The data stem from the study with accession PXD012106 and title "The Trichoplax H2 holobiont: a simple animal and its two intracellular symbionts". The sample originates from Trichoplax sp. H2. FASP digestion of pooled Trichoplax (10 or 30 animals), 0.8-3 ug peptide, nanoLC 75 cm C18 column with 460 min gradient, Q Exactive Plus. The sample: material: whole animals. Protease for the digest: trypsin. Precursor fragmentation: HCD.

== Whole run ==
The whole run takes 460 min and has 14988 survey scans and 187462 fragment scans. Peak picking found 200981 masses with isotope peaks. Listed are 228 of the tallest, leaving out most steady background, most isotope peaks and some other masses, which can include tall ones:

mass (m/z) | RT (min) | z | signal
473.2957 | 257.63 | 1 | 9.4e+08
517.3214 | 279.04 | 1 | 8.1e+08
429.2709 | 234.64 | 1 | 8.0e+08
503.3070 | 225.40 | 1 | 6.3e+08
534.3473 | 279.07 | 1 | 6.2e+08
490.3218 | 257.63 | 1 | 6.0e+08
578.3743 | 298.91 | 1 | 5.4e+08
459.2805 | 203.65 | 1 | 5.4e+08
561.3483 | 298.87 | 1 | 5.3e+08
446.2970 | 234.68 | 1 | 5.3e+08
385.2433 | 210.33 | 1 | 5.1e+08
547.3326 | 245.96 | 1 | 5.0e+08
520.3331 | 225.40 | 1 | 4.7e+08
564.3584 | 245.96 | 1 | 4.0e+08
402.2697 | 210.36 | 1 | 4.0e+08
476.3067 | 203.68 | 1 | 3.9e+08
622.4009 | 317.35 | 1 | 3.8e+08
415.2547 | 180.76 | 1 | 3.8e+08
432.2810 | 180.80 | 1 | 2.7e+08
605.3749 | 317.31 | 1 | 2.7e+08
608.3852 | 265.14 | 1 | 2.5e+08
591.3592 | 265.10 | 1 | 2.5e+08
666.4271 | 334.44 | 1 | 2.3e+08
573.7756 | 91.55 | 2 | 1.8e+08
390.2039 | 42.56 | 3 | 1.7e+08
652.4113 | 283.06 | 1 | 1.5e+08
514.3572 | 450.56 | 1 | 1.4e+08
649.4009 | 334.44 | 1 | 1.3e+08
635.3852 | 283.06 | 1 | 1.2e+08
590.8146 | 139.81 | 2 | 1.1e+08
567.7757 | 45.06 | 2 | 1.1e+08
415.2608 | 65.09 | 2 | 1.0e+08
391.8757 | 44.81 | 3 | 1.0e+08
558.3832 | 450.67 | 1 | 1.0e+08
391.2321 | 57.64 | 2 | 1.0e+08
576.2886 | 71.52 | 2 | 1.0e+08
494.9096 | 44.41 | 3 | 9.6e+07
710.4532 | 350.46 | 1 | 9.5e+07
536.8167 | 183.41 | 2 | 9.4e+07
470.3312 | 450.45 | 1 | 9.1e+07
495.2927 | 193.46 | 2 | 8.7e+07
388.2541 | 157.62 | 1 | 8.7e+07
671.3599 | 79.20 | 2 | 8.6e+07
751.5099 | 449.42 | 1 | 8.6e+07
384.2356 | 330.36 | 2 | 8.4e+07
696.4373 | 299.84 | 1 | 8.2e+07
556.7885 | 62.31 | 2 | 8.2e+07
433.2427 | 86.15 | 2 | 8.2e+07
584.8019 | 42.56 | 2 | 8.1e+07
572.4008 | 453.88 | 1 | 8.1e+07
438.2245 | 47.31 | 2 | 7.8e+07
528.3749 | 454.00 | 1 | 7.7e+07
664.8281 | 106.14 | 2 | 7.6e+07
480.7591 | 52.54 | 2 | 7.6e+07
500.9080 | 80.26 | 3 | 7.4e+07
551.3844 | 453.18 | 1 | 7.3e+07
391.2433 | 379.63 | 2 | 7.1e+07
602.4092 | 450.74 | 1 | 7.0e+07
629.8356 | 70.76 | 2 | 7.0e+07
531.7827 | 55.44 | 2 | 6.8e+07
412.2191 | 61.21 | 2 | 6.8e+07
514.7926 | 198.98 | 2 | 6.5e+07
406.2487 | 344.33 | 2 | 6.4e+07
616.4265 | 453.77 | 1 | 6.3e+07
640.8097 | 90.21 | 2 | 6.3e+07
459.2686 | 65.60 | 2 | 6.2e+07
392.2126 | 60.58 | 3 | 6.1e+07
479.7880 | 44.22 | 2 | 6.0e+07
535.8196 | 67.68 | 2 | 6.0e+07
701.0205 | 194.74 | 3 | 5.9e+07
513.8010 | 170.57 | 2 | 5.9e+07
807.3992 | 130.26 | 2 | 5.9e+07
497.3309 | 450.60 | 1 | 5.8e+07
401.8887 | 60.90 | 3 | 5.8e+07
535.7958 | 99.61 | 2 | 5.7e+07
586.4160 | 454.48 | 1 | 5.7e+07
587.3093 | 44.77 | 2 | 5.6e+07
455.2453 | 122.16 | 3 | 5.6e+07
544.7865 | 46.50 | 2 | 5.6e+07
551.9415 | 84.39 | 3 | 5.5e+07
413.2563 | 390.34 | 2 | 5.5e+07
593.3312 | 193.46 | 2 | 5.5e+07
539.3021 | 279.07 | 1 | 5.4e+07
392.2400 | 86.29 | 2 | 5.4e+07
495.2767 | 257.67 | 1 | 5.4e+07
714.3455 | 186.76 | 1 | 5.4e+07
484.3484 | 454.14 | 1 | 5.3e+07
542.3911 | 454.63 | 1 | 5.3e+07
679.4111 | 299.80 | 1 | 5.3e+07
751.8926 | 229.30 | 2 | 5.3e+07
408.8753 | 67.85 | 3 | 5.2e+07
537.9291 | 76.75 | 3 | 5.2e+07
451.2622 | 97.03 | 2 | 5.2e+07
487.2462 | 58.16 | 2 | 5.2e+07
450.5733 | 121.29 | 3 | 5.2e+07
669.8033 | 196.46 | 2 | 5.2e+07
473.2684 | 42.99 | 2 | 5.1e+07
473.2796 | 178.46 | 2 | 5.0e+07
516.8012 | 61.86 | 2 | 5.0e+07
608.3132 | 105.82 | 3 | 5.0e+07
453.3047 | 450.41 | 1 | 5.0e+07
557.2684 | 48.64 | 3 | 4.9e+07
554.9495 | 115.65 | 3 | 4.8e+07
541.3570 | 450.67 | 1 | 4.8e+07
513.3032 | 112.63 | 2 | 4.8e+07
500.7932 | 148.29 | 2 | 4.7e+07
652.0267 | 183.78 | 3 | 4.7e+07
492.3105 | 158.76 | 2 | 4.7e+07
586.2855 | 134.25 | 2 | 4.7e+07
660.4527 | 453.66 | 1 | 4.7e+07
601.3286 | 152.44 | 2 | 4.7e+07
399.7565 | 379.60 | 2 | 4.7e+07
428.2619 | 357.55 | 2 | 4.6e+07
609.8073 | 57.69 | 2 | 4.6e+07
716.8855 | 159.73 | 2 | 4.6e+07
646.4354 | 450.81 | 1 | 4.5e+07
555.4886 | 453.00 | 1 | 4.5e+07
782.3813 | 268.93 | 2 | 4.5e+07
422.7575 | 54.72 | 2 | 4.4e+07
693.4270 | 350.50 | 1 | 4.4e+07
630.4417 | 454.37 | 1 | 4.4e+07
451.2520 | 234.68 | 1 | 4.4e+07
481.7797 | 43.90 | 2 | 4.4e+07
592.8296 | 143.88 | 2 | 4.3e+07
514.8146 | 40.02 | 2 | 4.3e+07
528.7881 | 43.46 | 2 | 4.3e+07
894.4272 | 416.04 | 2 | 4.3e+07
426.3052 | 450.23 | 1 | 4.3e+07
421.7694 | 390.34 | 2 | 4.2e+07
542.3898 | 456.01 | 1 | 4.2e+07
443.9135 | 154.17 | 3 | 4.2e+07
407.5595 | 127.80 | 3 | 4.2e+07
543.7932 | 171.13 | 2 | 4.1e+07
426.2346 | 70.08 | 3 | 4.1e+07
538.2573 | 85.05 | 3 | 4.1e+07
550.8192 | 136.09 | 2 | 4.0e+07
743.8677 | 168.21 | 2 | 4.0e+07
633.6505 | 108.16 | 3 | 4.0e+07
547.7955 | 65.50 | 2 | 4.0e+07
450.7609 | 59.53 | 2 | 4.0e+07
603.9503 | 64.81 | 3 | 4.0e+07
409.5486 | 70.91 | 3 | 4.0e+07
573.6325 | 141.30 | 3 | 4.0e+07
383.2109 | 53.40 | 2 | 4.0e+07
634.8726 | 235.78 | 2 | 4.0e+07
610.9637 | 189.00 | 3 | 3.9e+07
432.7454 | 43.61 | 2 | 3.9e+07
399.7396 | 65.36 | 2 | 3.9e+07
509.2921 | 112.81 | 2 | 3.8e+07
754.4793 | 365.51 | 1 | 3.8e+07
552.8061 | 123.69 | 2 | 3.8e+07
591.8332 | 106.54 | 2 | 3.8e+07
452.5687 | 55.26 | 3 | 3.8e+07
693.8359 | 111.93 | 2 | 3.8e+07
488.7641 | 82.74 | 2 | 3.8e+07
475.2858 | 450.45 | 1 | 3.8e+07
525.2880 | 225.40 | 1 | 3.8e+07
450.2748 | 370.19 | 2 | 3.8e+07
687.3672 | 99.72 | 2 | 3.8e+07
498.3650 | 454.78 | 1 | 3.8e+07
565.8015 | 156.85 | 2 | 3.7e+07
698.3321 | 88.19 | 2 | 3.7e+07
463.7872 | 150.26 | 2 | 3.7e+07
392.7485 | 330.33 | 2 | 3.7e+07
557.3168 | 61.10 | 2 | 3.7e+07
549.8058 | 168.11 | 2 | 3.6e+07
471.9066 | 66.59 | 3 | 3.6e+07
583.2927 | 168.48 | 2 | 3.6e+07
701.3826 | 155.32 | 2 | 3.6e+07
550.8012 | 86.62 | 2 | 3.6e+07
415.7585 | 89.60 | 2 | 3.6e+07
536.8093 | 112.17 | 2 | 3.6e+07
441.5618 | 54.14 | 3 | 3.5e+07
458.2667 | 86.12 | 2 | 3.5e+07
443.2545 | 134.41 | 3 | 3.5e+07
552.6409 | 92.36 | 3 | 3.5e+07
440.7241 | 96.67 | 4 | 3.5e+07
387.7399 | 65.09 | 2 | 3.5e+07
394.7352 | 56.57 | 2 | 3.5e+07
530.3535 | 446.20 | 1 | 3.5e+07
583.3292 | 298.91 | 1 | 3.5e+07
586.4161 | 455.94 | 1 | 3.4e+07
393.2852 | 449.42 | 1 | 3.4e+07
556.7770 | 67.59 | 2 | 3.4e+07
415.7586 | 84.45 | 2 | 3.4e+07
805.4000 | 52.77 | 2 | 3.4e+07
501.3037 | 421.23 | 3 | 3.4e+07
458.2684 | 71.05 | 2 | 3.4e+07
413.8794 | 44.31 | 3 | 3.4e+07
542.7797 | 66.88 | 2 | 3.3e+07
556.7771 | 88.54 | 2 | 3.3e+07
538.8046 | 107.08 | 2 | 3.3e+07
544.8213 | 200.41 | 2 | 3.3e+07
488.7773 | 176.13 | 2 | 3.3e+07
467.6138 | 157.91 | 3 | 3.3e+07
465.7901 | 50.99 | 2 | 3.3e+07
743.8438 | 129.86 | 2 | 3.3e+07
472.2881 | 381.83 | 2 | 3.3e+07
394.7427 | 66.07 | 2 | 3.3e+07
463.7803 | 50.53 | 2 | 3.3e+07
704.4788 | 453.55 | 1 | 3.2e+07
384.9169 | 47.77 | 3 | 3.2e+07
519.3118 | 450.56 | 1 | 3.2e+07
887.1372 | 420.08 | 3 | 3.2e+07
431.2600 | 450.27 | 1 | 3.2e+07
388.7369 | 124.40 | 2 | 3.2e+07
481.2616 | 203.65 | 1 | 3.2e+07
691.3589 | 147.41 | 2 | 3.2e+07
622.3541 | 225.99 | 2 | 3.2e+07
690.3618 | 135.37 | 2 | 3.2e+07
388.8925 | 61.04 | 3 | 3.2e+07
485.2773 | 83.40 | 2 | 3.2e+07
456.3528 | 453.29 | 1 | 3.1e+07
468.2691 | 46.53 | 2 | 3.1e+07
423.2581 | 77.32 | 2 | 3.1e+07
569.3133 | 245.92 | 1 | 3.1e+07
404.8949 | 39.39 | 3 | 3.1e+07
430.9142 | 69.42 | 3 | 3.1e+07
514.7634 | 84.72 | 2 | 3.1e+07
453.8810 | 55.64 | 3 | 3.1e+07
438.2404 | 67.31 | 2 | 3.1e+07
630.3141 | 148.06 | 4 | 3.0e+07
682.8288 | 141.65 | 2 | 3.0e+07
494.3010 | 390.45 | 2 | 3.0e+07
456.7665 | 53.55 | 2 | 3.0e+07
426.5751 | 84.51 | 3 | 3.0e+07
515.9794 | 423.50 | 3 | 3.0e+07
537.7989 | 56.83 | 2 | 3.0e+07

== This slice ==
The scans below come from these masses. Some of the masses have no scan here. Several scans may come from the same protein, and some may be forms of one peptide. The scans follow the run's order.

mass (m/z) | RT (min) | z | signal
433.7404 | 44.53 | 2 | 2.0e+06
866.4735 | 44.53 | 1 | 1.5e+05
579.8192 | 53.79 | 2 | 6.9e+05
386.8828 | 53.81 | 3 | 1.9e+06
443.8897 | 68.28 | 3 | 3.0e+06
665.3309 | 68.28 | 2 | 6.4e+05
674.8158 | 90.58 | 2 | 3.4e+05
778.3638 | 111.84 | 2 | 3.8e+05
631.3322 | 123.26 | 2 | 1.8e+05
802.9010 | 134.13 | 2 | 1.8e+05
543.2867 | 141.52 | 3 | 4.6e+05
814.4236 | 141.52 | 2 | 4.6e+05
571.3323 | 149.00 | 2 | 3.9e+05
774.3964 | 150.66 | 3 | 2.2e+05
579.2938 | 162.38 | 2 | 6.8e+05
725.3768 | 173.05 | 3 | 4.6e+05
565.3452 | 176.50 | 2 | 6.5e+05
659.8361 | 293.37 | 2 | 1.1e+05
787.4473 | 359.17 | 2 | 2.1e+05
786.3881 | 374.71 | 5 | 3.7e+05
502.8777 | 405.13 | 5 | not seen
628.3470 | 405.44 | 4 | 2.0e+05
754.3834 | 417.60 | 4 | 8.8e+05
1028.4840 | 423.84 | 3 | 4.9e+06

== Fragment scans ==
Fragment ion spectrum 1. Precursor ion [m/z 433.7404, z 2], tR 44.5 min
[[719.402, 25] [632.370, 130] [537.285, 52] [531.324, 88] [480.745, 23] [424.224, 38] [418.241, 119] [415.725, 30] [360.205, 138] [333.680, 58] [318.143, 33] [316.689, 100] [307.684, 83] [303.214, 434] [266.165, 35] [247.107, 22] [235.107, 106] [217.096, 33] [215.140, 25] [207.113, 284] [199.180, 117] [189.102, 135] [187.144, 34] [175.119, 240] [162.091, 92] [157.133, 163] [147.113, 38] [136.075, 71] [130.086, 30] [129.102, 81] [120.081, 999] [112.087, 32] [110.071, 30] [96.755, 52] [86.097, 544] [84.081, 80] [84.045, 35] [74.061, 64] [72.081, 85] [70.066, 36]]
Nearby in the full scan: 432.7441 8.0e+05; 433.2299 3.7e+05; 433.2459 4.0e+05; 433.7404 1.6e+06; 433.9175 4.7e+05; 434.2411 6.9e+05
Peaks accounted for:
y1 +R: 175.119
y2 +K: 303.214
y3 +D: 418.241
y4 +L: 531.324
y4(2+): 266.165
y5 +T: 632.370
y5(2+): 316.689
y6 +S: 719.402
y6(2+): 360.205
b2 +FS: 235.107
y5-18(2+): 307.684
b2-18: 217.096
b3-18: 318.143
a2: 207.113
int(TL-28): 187.144
int(TL): 215.140
imm(T): 74.061
imm(K-17): 84.081
imm(L/I): 86.097
imm(R-17): 112.087
imm(F): 120.081
Peptide: FSTLDKR
Estimated confidence: 0.99
Runners-up: none close

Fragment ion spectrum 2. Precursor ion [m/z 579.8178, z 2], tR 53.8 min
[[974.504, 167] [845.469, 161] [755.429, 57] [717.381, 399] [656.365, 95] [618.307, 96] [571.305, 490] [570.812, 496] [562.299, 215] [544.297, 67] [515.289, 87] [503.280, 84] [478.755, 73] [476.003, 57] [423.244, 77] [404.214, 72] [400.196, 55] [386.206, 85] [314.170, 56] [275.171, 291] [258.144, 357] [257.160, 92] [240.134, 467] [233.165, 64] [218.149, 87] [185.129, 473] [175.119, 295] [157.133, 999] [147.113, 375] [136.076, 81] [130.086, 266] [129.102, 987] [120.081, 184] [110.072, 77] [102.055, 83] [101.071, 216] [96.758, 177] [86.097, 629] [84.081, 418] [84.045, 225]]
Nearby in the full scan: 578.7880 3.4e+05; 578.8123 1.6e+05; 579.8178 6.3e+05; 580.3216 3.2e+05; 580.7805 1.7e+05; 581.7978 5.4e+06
Peaks accounted for:
y1 +K: 147.113
y2 +Q: 275.171
y3 +E: 404.214
y4 +V: 503.280
y5 +D: 618.307
y6 +V: 717.381
y7 +K: 845.469
y7(2+): 423.244
y8 +E: 974.504
y9(2+) +L: 544.297
b2 +AL: 185.129
b3 +E: 314.170
b6 +KVD: 656.365
b7 +V: 755.429
y1-18: 129.102
y1-17: 130.086
y2-18: 257.160
y2-17: 258.144
y3-18: 386.206
y8-18(2+): 478.755
a2: 157.133
precursor-18(2+): 570.812
precursor-17(2+): 571.305
imm(E-18): 84.045
imm(K-17): 84.081
imm(L/I): 86.097
imm(Q): 101.071
imm(E): 102.055
Peptide: ALEKVDVEQK
Estimated confidence: 0.90
Runners-up: none close

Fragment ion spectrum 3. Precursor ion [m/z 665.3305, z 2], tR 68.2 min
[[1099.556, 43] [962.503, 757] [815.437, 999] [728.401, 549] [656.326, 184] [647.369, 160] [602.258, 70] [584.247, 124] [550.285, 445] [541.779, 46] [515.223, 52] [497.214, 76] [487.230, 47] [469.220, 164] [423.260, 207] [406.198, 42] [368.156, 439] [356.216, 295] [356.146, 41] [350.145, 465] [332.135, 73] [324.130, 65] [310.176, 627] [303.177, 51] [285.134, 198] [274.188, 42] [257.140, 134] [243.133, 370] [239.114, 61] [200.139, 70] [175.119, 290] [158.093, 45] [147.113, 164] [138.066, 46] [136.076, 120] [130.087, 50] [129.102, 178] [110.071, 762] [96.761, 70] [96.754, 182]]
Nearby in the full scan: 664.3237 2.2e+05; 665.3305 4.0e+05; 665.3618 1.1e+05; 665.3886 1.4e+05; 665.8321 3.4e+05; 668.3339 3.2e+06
Peaks accounted for:
y1 +R: 175.119
y2 +Q: 303.177
y6: 728.401
y7 +S: 815.437
y8 +F: 962.503
y9 +H: 1099.556
y9(2+): 550.285
b3 +ETH: 368.156
b4 +F: 515.223
b5 +S: 602.258
y1-17: 158.093
y9-17(2+): 541.779
b3-18: 350.145
b4-18: 497.214
b5-18: 584.247
a4: 487.230
precursor-18(2+): 656.326
int(TH): 239.114
int(HF-28): 257.140
int(HF): 285.134
int(HFSP): 469.220
imm(H): 110.071
Peptide: ETHFSPSQIQR
Estimated confidence: 0.99
Runners-up: none close

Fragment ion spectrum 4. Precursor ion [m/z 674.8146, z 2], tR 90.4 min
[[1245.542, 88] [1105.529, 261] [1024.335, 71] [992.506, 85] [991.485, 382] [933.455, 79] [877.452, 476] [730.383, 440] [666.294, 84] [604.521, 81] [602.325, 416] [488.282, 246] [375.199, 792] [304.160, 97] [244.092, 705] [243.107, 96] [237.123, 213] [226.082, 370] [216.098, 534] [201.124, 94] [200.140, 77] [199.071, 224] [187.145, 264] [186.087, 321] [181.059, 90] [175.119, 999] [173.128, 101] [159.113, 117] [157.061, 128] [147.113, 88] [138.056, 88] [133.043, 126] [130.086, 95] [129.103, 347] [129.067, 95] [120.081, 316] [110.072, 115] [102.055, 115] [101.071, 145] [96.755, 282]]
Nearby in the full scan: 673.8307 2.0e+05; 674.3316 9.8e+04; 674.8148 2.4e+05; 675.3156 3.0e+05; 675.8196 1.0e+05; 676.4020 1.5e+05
Peaks accounted for:
y1 +R: 175.119
y2 +E: 304.160
y3 +A: 375.199
y4 +I: 488.282
y5 +N: 602.325
y6 +Q: 730.383
y7 +F: 877.452
y8 +N: 991.485
y9 +N: 1105.529
b2 +NE: 244.092
b2-18: 226.082
a2: 216.098
precursor-17(2+): 666.294
int(QN): 243.107
imm(Q): 101.071
imm(E): 102.055
imm(F): 120.081
Peptide: NENNFQNIAER
Estimated confidence: 0.99
Runners-up: none close

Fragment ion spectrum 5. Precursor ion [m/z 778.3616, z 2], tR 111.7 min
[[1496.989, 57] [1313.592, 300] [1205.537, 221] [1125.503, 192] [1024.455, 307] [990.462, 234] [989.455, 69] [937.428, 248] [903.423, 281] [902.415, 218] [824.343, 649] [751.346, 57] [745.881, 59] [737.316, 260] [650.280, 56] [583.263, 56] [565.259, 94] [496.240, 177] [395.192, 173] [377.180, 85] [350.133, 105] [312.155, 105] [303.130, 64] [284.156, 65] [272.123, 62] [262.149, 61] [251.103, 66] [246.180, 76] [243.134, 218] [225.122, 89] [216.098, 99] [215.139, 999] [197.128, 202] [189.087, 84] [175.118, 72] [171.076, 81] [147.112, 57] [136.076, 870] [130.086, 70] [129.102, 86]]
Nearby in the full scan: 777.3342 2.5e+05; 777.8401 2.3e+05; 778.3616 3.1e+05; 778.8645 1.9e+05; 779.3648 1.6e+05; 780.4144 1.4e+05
Peaks accounted for:
y1 +K: 147.112
y2 +V: 246.180
y5 +C[+57.0215]DE: 650.280
y6 +S: 737.316
y7 +S: 824.343
y8 +I: 937.428
y9 +S: 1024.455
y10 +T: 1125.503
y12 +ST: 1313.592
b2 +EI: 243.134
y1-18: 129.102
y1-17: 130.086
b2-18: 225.122
b3-18: 312.155
a2: 215.139
int(ST-18): 171.076
int(ST): 189.087
Peptide: EISTTSISSC[+57.0215]DEVK
Estimated confidence: 0.99
Runners-up: none close

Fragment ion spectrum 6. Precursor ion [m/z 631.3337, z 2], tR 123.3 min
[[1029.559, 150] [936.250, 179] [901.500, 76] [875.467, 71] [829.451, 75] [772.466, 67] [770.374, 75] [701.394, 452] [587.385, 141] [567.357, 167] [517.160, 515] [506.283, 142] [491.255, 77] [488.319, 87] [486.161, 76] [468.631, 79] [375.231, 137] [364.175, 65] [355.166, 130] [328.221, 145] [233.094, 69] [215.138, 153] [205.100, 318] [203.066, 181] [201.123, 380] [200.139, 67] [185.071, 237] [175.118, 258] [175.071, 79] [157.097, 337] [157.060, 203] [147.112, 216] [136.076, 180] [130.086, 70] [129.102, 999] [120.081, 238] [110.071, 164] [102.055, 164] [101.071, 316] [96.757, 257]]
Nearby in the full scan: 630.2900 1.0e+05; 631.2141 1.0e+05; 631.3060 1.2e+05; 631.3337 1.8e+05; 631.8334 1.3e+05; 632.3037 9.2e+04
Peaks accounted for:
y1 +R: 175.118
y3 +LS: 375.231
y4 +I: 488.319
y5 +V: 587.385
y7 +NA: 772.466
y8 +E: 901.500
y9 +Q: 1029.559
b2 +TM: 233.094
y9-18(2+): 506.283
a2: 205.100
imm(Q): 101.071
imm(E): 102.055
Peptide: TMQENAVILSR
Estimated confidence: 0.99
Runners-up: none close

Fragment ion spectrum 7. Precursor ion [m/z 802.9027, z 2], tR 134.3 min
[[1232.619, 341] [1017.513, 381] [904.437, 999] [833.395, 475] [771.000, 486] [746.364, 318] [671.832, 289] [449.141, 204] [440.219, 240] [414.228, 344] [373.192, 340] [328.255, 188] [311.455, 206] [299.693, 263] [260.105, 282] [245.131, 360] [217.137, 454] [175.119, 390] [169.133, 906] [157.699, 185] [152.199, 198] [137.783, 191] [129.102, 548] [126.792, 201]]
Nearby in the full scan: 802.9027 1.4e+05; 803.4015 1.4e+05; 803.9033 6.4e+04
Peaks accounted for:
y7: 746.364
y8 +S: 833.395
y9 +A: 904.437
y10 +I: 1017.513
y12 +SQ: 1232.619
b2 +LM: 245.131
b3 +Q: 373.192
y1-18: 129.102
y13-18(2+): 671.832
a2: 217.137
int(MQ): 260.105
Peptide: LMQSQIASGLNEEGK
Estimated confidence: 0.90
Runners-up: none close

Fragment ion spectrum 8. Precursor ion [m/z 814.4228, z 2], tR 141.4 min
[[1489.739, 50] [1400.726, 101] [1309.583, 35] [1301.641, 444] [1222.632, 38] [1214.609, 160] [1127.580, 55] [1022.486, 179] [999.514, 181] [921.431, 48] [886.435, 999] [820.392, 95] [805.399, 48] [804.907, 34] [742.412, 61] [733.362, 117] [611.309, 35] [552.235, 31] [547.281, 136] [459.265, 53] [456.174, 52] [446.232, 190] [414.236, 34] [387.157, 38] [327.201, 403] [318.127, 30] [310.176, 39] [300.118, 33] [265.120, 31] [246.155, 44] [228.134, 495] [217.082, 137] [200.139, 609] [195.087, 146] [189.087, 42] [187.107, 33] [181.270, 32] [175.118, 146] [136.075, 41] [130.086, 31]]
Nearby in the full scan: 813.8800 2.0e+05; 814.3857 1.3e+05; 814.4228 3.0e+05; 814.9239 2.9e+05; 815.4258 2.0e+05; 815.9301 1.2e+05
Peaks accounted for:
y1 +R: 175.118
y2 +A: 246.155
y4 +VN: 459.265
y8: 886.435
y9 +L: 999.514
y10 +Q: 1127.580
y11 +S: 1214.609
y12 +S: 1301.641
y13 +V: 1400.726
b2 +NL: 228.134
b3 +V: 327.201
b4 +S: 414.236
b7 +SQL: 742.412
b3-17: 310.176
b6-18: 611.309
a2: 200.139
int(VS): 187.107
int(SE-28): 189.087
int(SE): 217.082
Peptide: NLVSSQLPNSEVNAR
Estimated confidence: 0.99
Runners-up: none close

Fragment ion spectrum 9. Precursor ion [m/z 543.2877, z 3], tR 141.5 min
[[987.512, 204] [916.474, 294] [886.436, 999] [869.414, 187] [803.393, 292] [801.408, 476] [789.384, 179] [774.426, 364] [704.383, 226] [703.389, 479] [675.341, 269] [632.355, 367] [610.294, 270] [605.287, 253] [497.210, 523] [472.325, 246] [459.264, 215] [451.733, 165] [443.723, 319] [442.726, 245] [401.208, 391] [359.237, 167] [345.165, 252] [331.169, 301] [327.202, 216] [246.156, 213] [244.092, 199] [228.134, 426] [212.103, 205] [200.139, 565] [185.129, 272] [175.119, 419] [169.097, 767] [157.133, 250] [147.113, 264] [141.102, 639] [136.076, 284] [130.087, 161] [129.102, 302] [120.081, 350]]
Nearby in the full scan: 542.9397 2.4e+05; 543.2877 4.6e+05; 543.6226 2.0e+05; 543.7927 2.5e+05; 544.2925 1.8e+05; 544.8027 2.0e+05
Same neutral mass as scan 8, in a different charge state and at about the same time. Recurring here: scan 8's b2, b3, y1, y2, y4 and y8.
Peaks accounted for:
y1 +R: 175.119
y2 +A: 246.156
y4 +VN: 459.264
y6 +SE: 675.341
y7 +N: 789.384
y8 +P: 886.436
y8(2+): 443.723
b2 +NL: 228.134
b3 +V: 327.202
y8-17: 869.414
a2: 200.139
Peptide: NLVSSQLPNSEVNAR
Estimated confidence: 0.90
Runners-up: none close
Probably mixed in: HGSTNINEAAC[+57.0215]LLAR, charge 3, m/z 542.94; its peaks: y3 359.237, y4 472.325, b5 497.210, b6 610.294, y5 632.355, y6 703.389, y7 774.426

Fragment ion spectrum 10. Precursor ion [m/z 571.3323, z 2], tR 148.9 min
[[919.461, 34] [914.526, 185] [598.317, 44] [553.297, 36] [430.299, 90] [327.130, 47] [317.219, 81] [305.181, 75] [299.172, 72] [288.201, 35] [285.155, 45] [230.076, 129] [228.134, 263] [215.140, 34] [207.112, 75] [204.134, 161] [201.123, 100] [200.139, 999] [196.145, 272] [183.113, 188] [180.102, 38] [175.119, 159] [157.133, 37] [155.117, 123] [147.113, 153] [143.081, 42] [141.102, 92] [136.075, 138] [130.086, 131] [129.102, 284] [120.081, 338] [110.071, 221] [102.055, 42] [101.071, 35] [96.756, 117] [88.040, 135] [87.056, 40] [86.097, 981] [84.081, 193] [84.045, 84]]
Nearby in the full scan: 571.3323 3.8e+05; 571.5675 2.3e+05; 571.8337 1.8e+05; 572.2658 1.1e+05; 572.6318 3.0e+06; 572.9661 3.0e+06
Peaks accounted for:
y1 +K: 147.113
y2 +G: 204.134
y3 +I: 317.219
y4 +L: 430.299
y9: 914.526
b2 +NI: 228.134
b3 +A: 299.172
y1-18: 129.102
y1-17: 130.086
a1: 87.056
a2: 200.139
int(NAV): 285.155
imm(E-18): 84.045
imm(K-17): 84.081
imm(L/I): 86.097
imm(E): 102.055
Peptide: NIAENAVLIGK
Estimated confidence: 0.99
Runners-up: none close

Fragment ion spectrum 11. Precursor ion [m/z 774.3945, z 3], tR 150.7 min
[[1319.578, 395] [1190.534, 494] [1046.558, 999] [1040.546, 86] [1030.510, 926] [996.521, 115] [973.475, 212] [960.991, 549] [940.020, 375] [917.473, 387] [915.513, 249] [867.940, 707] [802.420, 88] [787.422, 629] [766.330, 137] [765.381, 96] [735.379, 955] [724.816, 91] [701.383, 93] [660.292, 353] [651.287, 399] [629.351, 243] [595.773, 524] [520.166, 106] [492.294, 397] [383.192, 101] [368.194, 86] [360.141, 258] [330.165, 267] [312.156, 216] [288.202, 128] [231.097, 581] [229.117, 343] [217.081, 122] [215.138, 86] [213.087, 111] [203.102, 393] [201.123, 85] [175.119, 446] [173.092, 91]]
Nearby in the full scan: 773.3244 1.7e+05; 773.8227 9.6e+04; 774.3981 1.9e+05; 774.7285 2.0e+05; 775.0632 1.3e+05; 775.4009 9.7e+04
Peaks accounted for:
y1 +R: 175.119
y6: 735.379
y6(2+): 368.194
y9 +PTI: 1046.558
y16(2+): 867.940
y17(2+) +V: 917.473
y18(2+) +S: 960.991
y19(2+) +A: 996.521
b2 +LD: 229.117
b3 +T: 330.165
y11-18(2+): 629.351
b3-18: 312.156
b4-18: 383.192
a2: 201.123
int(TA): 173.092
int(TI): 215.138
int(DT): 217.081
Peptide: LDTASVGSSNNTKPTIPSTQFR
Estimated confidence: 0.90
Runners-up: none close

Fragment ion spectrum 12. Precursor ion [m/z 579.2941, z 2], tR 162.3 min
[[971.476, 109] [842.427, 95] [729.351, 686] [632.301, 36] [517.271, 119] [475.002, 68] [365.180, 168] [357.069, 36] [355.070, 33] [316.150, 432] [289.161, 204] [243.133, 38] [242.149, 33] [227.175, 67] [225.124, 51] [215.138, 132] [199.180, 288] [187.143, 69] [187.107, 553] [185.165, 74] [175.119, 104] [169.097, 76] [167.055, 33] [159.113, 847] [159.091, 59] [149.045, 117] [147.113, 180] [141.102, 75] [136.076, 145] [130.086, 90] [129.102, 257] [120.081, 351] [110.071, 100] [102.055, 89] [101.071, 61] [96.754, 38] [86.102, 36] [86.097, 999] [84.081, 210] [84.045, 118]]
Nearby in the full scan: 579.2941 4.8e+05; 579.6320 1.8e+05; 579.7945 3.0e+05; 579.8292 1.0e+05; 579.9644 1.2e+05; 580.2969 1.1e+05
Peaks accounted for:
y1 +R: 175.119
y2 +N: 289.161
y4 +LD: 517.271
y5 +D: 632.301
y6 +P: 729.351
y6(2+): 365.180
y7 +L: 842.427
y8 +E: 971.476
b2 +SV: 187.107
b3 +E: 316.150
b2-18: 169.097
a2: 159.113
int(EL-28): 215.138
int(EL-18): 225.124
int(EL): 243.133
imm(E-18): 84.045
imm(L/I): 86.097
imm(E): 102.055
Peptide: SVELPDLDNR
Estimated confidence: 0.99
Runners-up: none close

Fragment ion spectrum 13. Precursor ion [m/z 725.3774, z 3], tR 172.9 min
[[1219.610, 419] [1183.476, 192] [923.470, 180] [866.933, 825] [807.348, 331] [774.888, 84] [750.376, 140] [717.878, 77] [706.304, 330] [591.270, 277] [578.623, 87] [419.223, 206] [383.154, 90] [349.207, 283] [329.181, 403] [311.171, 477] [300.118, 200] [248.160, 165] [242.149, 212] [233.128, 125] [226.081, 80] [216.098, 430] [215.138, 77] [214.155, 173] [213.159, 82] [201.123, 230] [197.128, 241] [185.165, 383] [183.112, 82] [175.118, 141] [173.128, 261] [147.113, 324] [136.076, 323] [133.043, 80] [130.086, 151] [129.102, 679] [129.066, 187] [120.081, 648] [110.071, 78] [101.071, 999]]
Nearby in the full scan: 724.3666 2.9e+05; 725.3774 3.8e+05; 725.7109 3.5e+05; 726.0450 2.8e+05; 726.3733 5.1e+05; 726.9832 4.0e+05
Peaks accounted for:
y1 +K: 147.113
y2 +T: 248.160
y3 +T: 349.207
y11: 1219.610
y14(2+) +DTL: 774.888
y16(2+) +PS: 866.933
y17(2+) +L: 923.470
b2 +IS: 201.123
b3 +Q: 329.181
y1-18: 129.102
y1-17: 130.086
b2-18: 183.112
b3-18: 311.171
a2: 173.128
int(PSD): 300.118
imm(Q): 101.071
Peptide: ISQLPSDTLGEDDKNVLTTK
Estimated confidence: 0.90
Runners-up: none close

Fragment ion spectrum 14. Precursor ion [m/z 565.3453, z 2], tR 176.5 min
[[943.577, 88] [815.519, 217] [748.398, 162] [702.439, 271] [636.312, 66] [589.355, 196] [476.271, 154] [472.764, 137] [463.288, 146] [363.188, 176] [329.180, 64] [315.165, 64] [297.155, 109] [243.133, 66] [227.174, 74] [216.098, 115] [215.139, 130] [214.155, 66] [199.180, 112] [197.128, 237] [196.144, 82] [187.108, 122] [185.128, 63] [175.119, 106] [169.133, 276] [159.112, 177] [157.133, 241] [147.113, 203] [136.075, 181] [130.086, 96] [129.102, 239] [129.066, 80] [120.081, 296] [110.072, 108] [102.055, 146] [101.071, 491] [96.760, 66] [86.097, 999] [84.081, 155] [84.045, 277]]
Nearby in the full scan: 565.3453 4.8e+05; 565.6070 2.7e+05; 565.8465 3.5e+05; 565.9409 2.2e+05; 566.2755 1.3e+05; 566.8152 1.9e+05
Peaks accounted for:
y1 +K: 147.113
y3 +SE: 363.188
y4 +L: 476.271
y5 +I: 589.355
y6 +I: 702.439
y7 +L: 815.519
y8 +Q: 943.577
b2 +VS: 187.108
b3 +Q: 315.165
y1-18: 129.102
y1-17: 130.086
y8-18(2+): 463.288
b3-18: 297.155
a2: 159.112
int(LI-28): 199.180
int(SQ): 216.098
int(LI): 227.174
int(SQL): 329.180
imm(E-18): 84.045
imm(K-17): 84.081
imm(L/I): 86.097
imm(Q): 101.071
imm(E): 102.055
Peptide: VSQLIILSEK
Estimated confidence: 0.99
Runners-up: none close

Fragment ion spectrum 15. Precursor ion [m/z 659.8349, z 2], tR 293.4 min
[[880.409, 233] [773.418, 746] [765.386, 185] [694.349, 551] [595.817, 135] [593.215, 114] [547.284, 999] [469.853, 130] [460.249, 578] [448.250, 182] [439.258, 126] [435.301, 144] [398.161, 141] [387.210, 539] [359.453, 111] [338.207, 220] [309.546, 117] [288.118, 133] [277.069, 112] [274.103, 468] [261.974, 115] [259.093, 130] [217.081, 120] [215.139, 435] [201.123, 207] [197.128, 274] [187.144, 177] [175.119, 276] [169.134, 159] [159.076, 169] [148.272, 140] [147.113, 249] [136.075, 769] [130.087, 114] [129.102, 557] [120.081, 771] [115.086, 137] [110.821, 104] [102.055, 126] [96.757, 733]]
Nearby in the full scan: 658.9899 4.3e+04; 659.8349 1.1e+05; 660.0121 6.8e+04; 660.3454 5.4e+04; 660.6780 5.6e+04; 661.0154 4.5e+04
Peaks accounted for:
y1 +R: 175.119
y4 +PST: 460.249
y5 +S: 547.284
y6 +F: 694.349
y7 +A: 765.386
y8 +D: 880.409
b3 +[-17.0265]-QLL: 338.207
b4 +T: 439.258
a2: 197.128
int(TDA): 288.118
imm(F): 120.081
Peptide: [-17.0265]-QLLTDAFSPSTR
Estimated confidence: 0.99
Runners-up: none close

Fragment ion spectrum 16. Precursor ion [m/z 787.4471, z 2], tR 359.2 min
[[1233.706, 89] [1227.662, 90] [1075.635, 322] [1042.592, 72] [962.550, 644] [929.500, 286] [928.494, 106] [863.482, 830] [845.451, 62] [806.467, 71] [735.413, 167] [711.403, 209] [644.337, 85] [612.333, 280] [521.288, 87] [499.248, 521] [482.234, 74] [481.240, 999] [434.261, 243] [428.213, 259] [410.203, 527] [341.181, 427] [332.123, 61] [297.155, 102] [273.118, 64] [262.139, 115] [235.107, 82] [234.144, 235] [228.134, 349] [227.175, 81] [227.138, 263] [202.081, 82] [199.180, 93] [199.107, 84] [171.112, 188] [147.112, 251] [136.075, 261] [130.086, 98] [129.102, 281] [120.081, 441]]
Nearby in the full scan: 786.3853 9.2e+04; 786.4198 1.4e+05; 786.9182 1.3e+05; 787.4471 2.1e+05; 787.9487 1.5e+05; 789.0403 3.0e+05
Peaks accounted for:
y1 +K: 147.112
y2 +S: 234.144
y4 +SI: 434.261
y5 +S: 521.288
y8 +ATL: 806.467
y9 +G: 863.482
y10 +V: 962.550
y11 +I: 1075.635
y13 +SA: 1233.706
b2 +[+42.0106]-AL: 227.138
b3 +N: 341.181
b4 +S: 428.213
b5 +A: 499.248
b6 +I: 612.333
b7 +V: 711.403
b13: 1227.662
y1-18: 129.102
y1-17: 130.086
b4-18: 410.203
b5-18: 481.240
int(NS): 202.081
int(LN): 228.134
int(NSA): 273.118
Peptide: [+42.0106]-ALNSAIVGATLSSISK
Estimated confidence: 0.99
Runners-up: none close

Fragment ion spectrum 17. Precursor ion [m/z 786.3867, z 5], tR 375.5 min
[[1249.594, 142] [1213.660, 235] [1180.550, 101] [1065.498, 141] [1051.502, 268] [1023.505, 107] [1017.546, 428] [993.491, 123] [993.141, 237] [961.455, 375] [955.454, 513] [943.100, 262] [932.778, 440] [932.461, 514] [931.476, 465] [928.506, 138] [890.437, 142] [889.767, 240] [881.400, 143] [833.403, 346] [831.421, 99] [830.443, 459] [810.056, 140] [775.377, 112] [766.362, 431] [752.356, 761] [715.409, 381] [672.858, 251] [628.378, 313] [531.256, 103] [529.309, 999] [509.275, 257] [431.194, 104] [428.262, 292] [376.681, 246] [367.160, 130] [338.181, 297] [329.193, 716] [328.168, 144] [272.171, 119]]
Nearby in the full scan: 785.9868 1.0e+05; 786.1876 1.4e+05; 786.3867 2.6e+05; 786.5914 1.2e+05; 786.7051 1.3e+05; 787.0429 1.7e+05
Peaks accounted for: none
Peptide: unknown

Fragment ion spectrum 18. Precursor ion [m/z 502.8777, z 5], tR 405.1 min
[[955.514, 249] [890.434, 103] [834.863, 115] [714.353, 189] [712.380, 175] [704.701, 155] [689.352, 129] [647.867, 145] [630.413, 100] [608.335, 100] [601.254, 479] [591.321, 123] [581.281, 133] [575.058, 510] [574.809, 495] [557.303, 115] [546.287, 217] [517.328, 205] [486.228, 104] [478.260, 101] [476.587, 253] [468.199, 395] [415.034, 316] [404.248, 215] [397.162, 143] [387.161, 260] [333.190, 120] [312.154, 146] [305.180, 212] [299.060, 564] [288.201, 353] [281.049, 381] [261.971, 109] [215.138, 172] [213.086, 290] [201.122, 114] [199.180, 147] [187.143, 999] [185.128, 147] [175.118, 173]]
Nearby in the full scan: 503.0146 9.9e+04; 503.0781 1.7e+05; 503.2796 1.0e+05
Peaks accounted for:
y1 +R: 175.118
y2 +I: 288.201
y4 +EE: 546.287
y8: 955.514
y8(2+): 478.260
y12(2+): 712.380
y17(3+): 704.701
b2 +TL: 215.138
b12(3+): 476.587
a2: 187.143
Peptide: TLALFRPC[+57.0215]KPNEKPQAIEEIR
Estimated confidence: 0.90
Runners-up: none close

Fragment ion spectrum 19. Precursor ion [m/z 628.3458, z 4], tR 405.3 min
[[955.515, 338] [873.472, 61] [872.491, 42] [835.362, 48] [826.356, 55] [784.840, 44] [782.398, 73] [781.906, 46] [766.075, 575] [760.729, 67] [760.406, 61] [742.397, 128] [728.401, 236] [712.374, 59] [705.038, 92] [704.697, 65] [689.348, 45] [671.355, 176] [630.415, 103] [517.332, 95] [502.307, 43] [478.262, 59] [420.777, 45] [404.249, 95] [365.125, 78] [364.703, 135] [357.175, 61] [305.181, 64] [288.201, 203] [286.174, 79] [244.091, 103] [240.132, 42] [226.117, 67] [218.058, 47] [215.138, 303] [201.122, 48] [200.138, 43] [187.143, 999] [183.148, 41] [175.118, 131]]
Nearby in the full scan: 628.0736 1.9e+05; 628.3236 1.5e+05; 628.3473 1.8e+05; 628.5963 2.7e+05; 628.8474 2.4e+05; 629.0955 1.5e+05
Same neutral mass as scan 18, in a different charge state and at about the same time. Shared peaks include scan 18's b2, y1, y2, y8, y8(2+), y12(2+) and y17(3+).
Peaks accounted for:
y1 +R: 175.118
y2 +I: 288.201
y8: 955.515
y8(2+): 478.262
y12(2+): 712.374
y17(3+): 704.697
y18(3+) +L: 742.397
y19(3+) +A: 766.075
b2 +TL: 215.138
b3 +A: 286.174
a2: 187.143
int(PQ): 226.117
int(NE): 244.091
y17(3+) 13C: 705.038
Peptide: TLALFRPC[+57.0215]KPNEKPQAIEEIR
Estimated confidence: 0.90
Runners-up: none close

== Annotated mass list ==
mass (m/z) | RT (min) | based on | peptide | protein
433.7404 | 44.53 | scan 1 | FSTLDKR | EF-hand domain-containing protein (B3SCR0)
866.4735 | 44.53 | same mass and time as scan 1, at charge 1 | FSTLDKR | EF-hand domain-containing protein (B3SCR0)
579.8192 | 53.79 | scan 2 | ALEKVDVEQK | EF-hand domain-containing protein (B3SCR0)
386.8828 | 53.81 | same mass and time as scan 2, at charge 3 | ALEKVDVEQK | EF-hand domain-containing protein (B3SCR0)
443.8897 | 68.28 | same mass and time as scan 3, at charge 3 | ETHFSPSQIQR | EF-hand domain-containing protein (B3SCR0)
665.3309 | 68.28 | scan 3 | ETHFSPSQIQR | EF-hand domain-containing protein (B3SCR0)
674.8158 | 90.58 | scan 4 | NENNFQNIAER | Vinculin (B3S2X0)
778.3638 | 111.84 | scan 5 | EISTTSISSC[+57.0215]DEVK | Vinculin (B3S2X0)
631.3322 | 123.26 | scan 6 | TMQENAVILSR | Vinculin (B3S2X0)
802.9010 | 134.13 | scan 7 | LMQSQIASGLNEEGK | Vinculin (B3S2X0)
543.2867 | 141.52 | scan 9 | NLVSSQLPNSEVNAR | Vinculin (B3S2X0)
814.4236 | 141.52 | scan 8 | NLVSSQLPNSEVNAR | Vinculin (B3S2X0)
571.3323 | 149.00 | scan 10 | NIAENAVLIGK | Vinculin (B3S2X0)
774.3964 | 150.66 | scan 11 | LDTASVGSSNNTKPTIPSTQFR | Vinculin (B3S2X0)
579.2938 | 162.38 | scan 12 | SVELPDLDNR | Vinculin (B3S2X0)
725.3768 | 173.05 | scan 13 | ISQLPSDTLGEDDKNVLTTK | Vinculin (B3S2X0)
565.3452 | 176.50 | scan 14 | VSQLIILSEK | Vinculin (B3S2X0)
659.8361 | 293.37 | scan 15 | [-17.0265]-QLLTDAFSPSTR | Vinculin (B3S2X0)
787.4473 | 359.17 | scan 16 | [+42.0106]-ALNSAIVGATLSSISK | Vinculin (B3S2X0)
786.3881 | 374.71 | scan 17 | unlabelled | -
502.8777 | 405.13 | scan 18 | TLALFRPC[+57.0215]KPNEKPQAIEEIR | EF-hand domain-containing protein (B3SCR0)
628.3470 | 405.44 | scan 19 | TLALFRPC[+57.0215]KPNEKPQAIEEIR | EF-hand domain-containing protein (B3SCR0)
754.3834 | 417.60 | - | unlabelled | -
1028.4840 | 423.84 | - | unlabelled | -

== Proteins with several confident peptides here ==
- Scans 1, 2, 3, 18 and 19: 4 peptides of EF-hand domain-containing protein (TRIADDRAFT_33396, B3SCR0, Trichoplax adhaerens). These scans cover residues 20-30, 35-41, 91-111 and 179-188 of its 195 residues.
- Scans 4, 5, 6, 7, 8, 9, 10, 11, 12, 13, 14, 15 and 16: 12 peptides of Vinculin (TRIADDRAFT_58513, B3S2X0, Trichoplax adhaerens). These scans cover residues 2-17, 32-41, 209-234, 281-292, 407-417, 545-554, 645-659, 1009-1022, 1450-1471, 1502-1521 and 1681-1691 of its 1855 residues.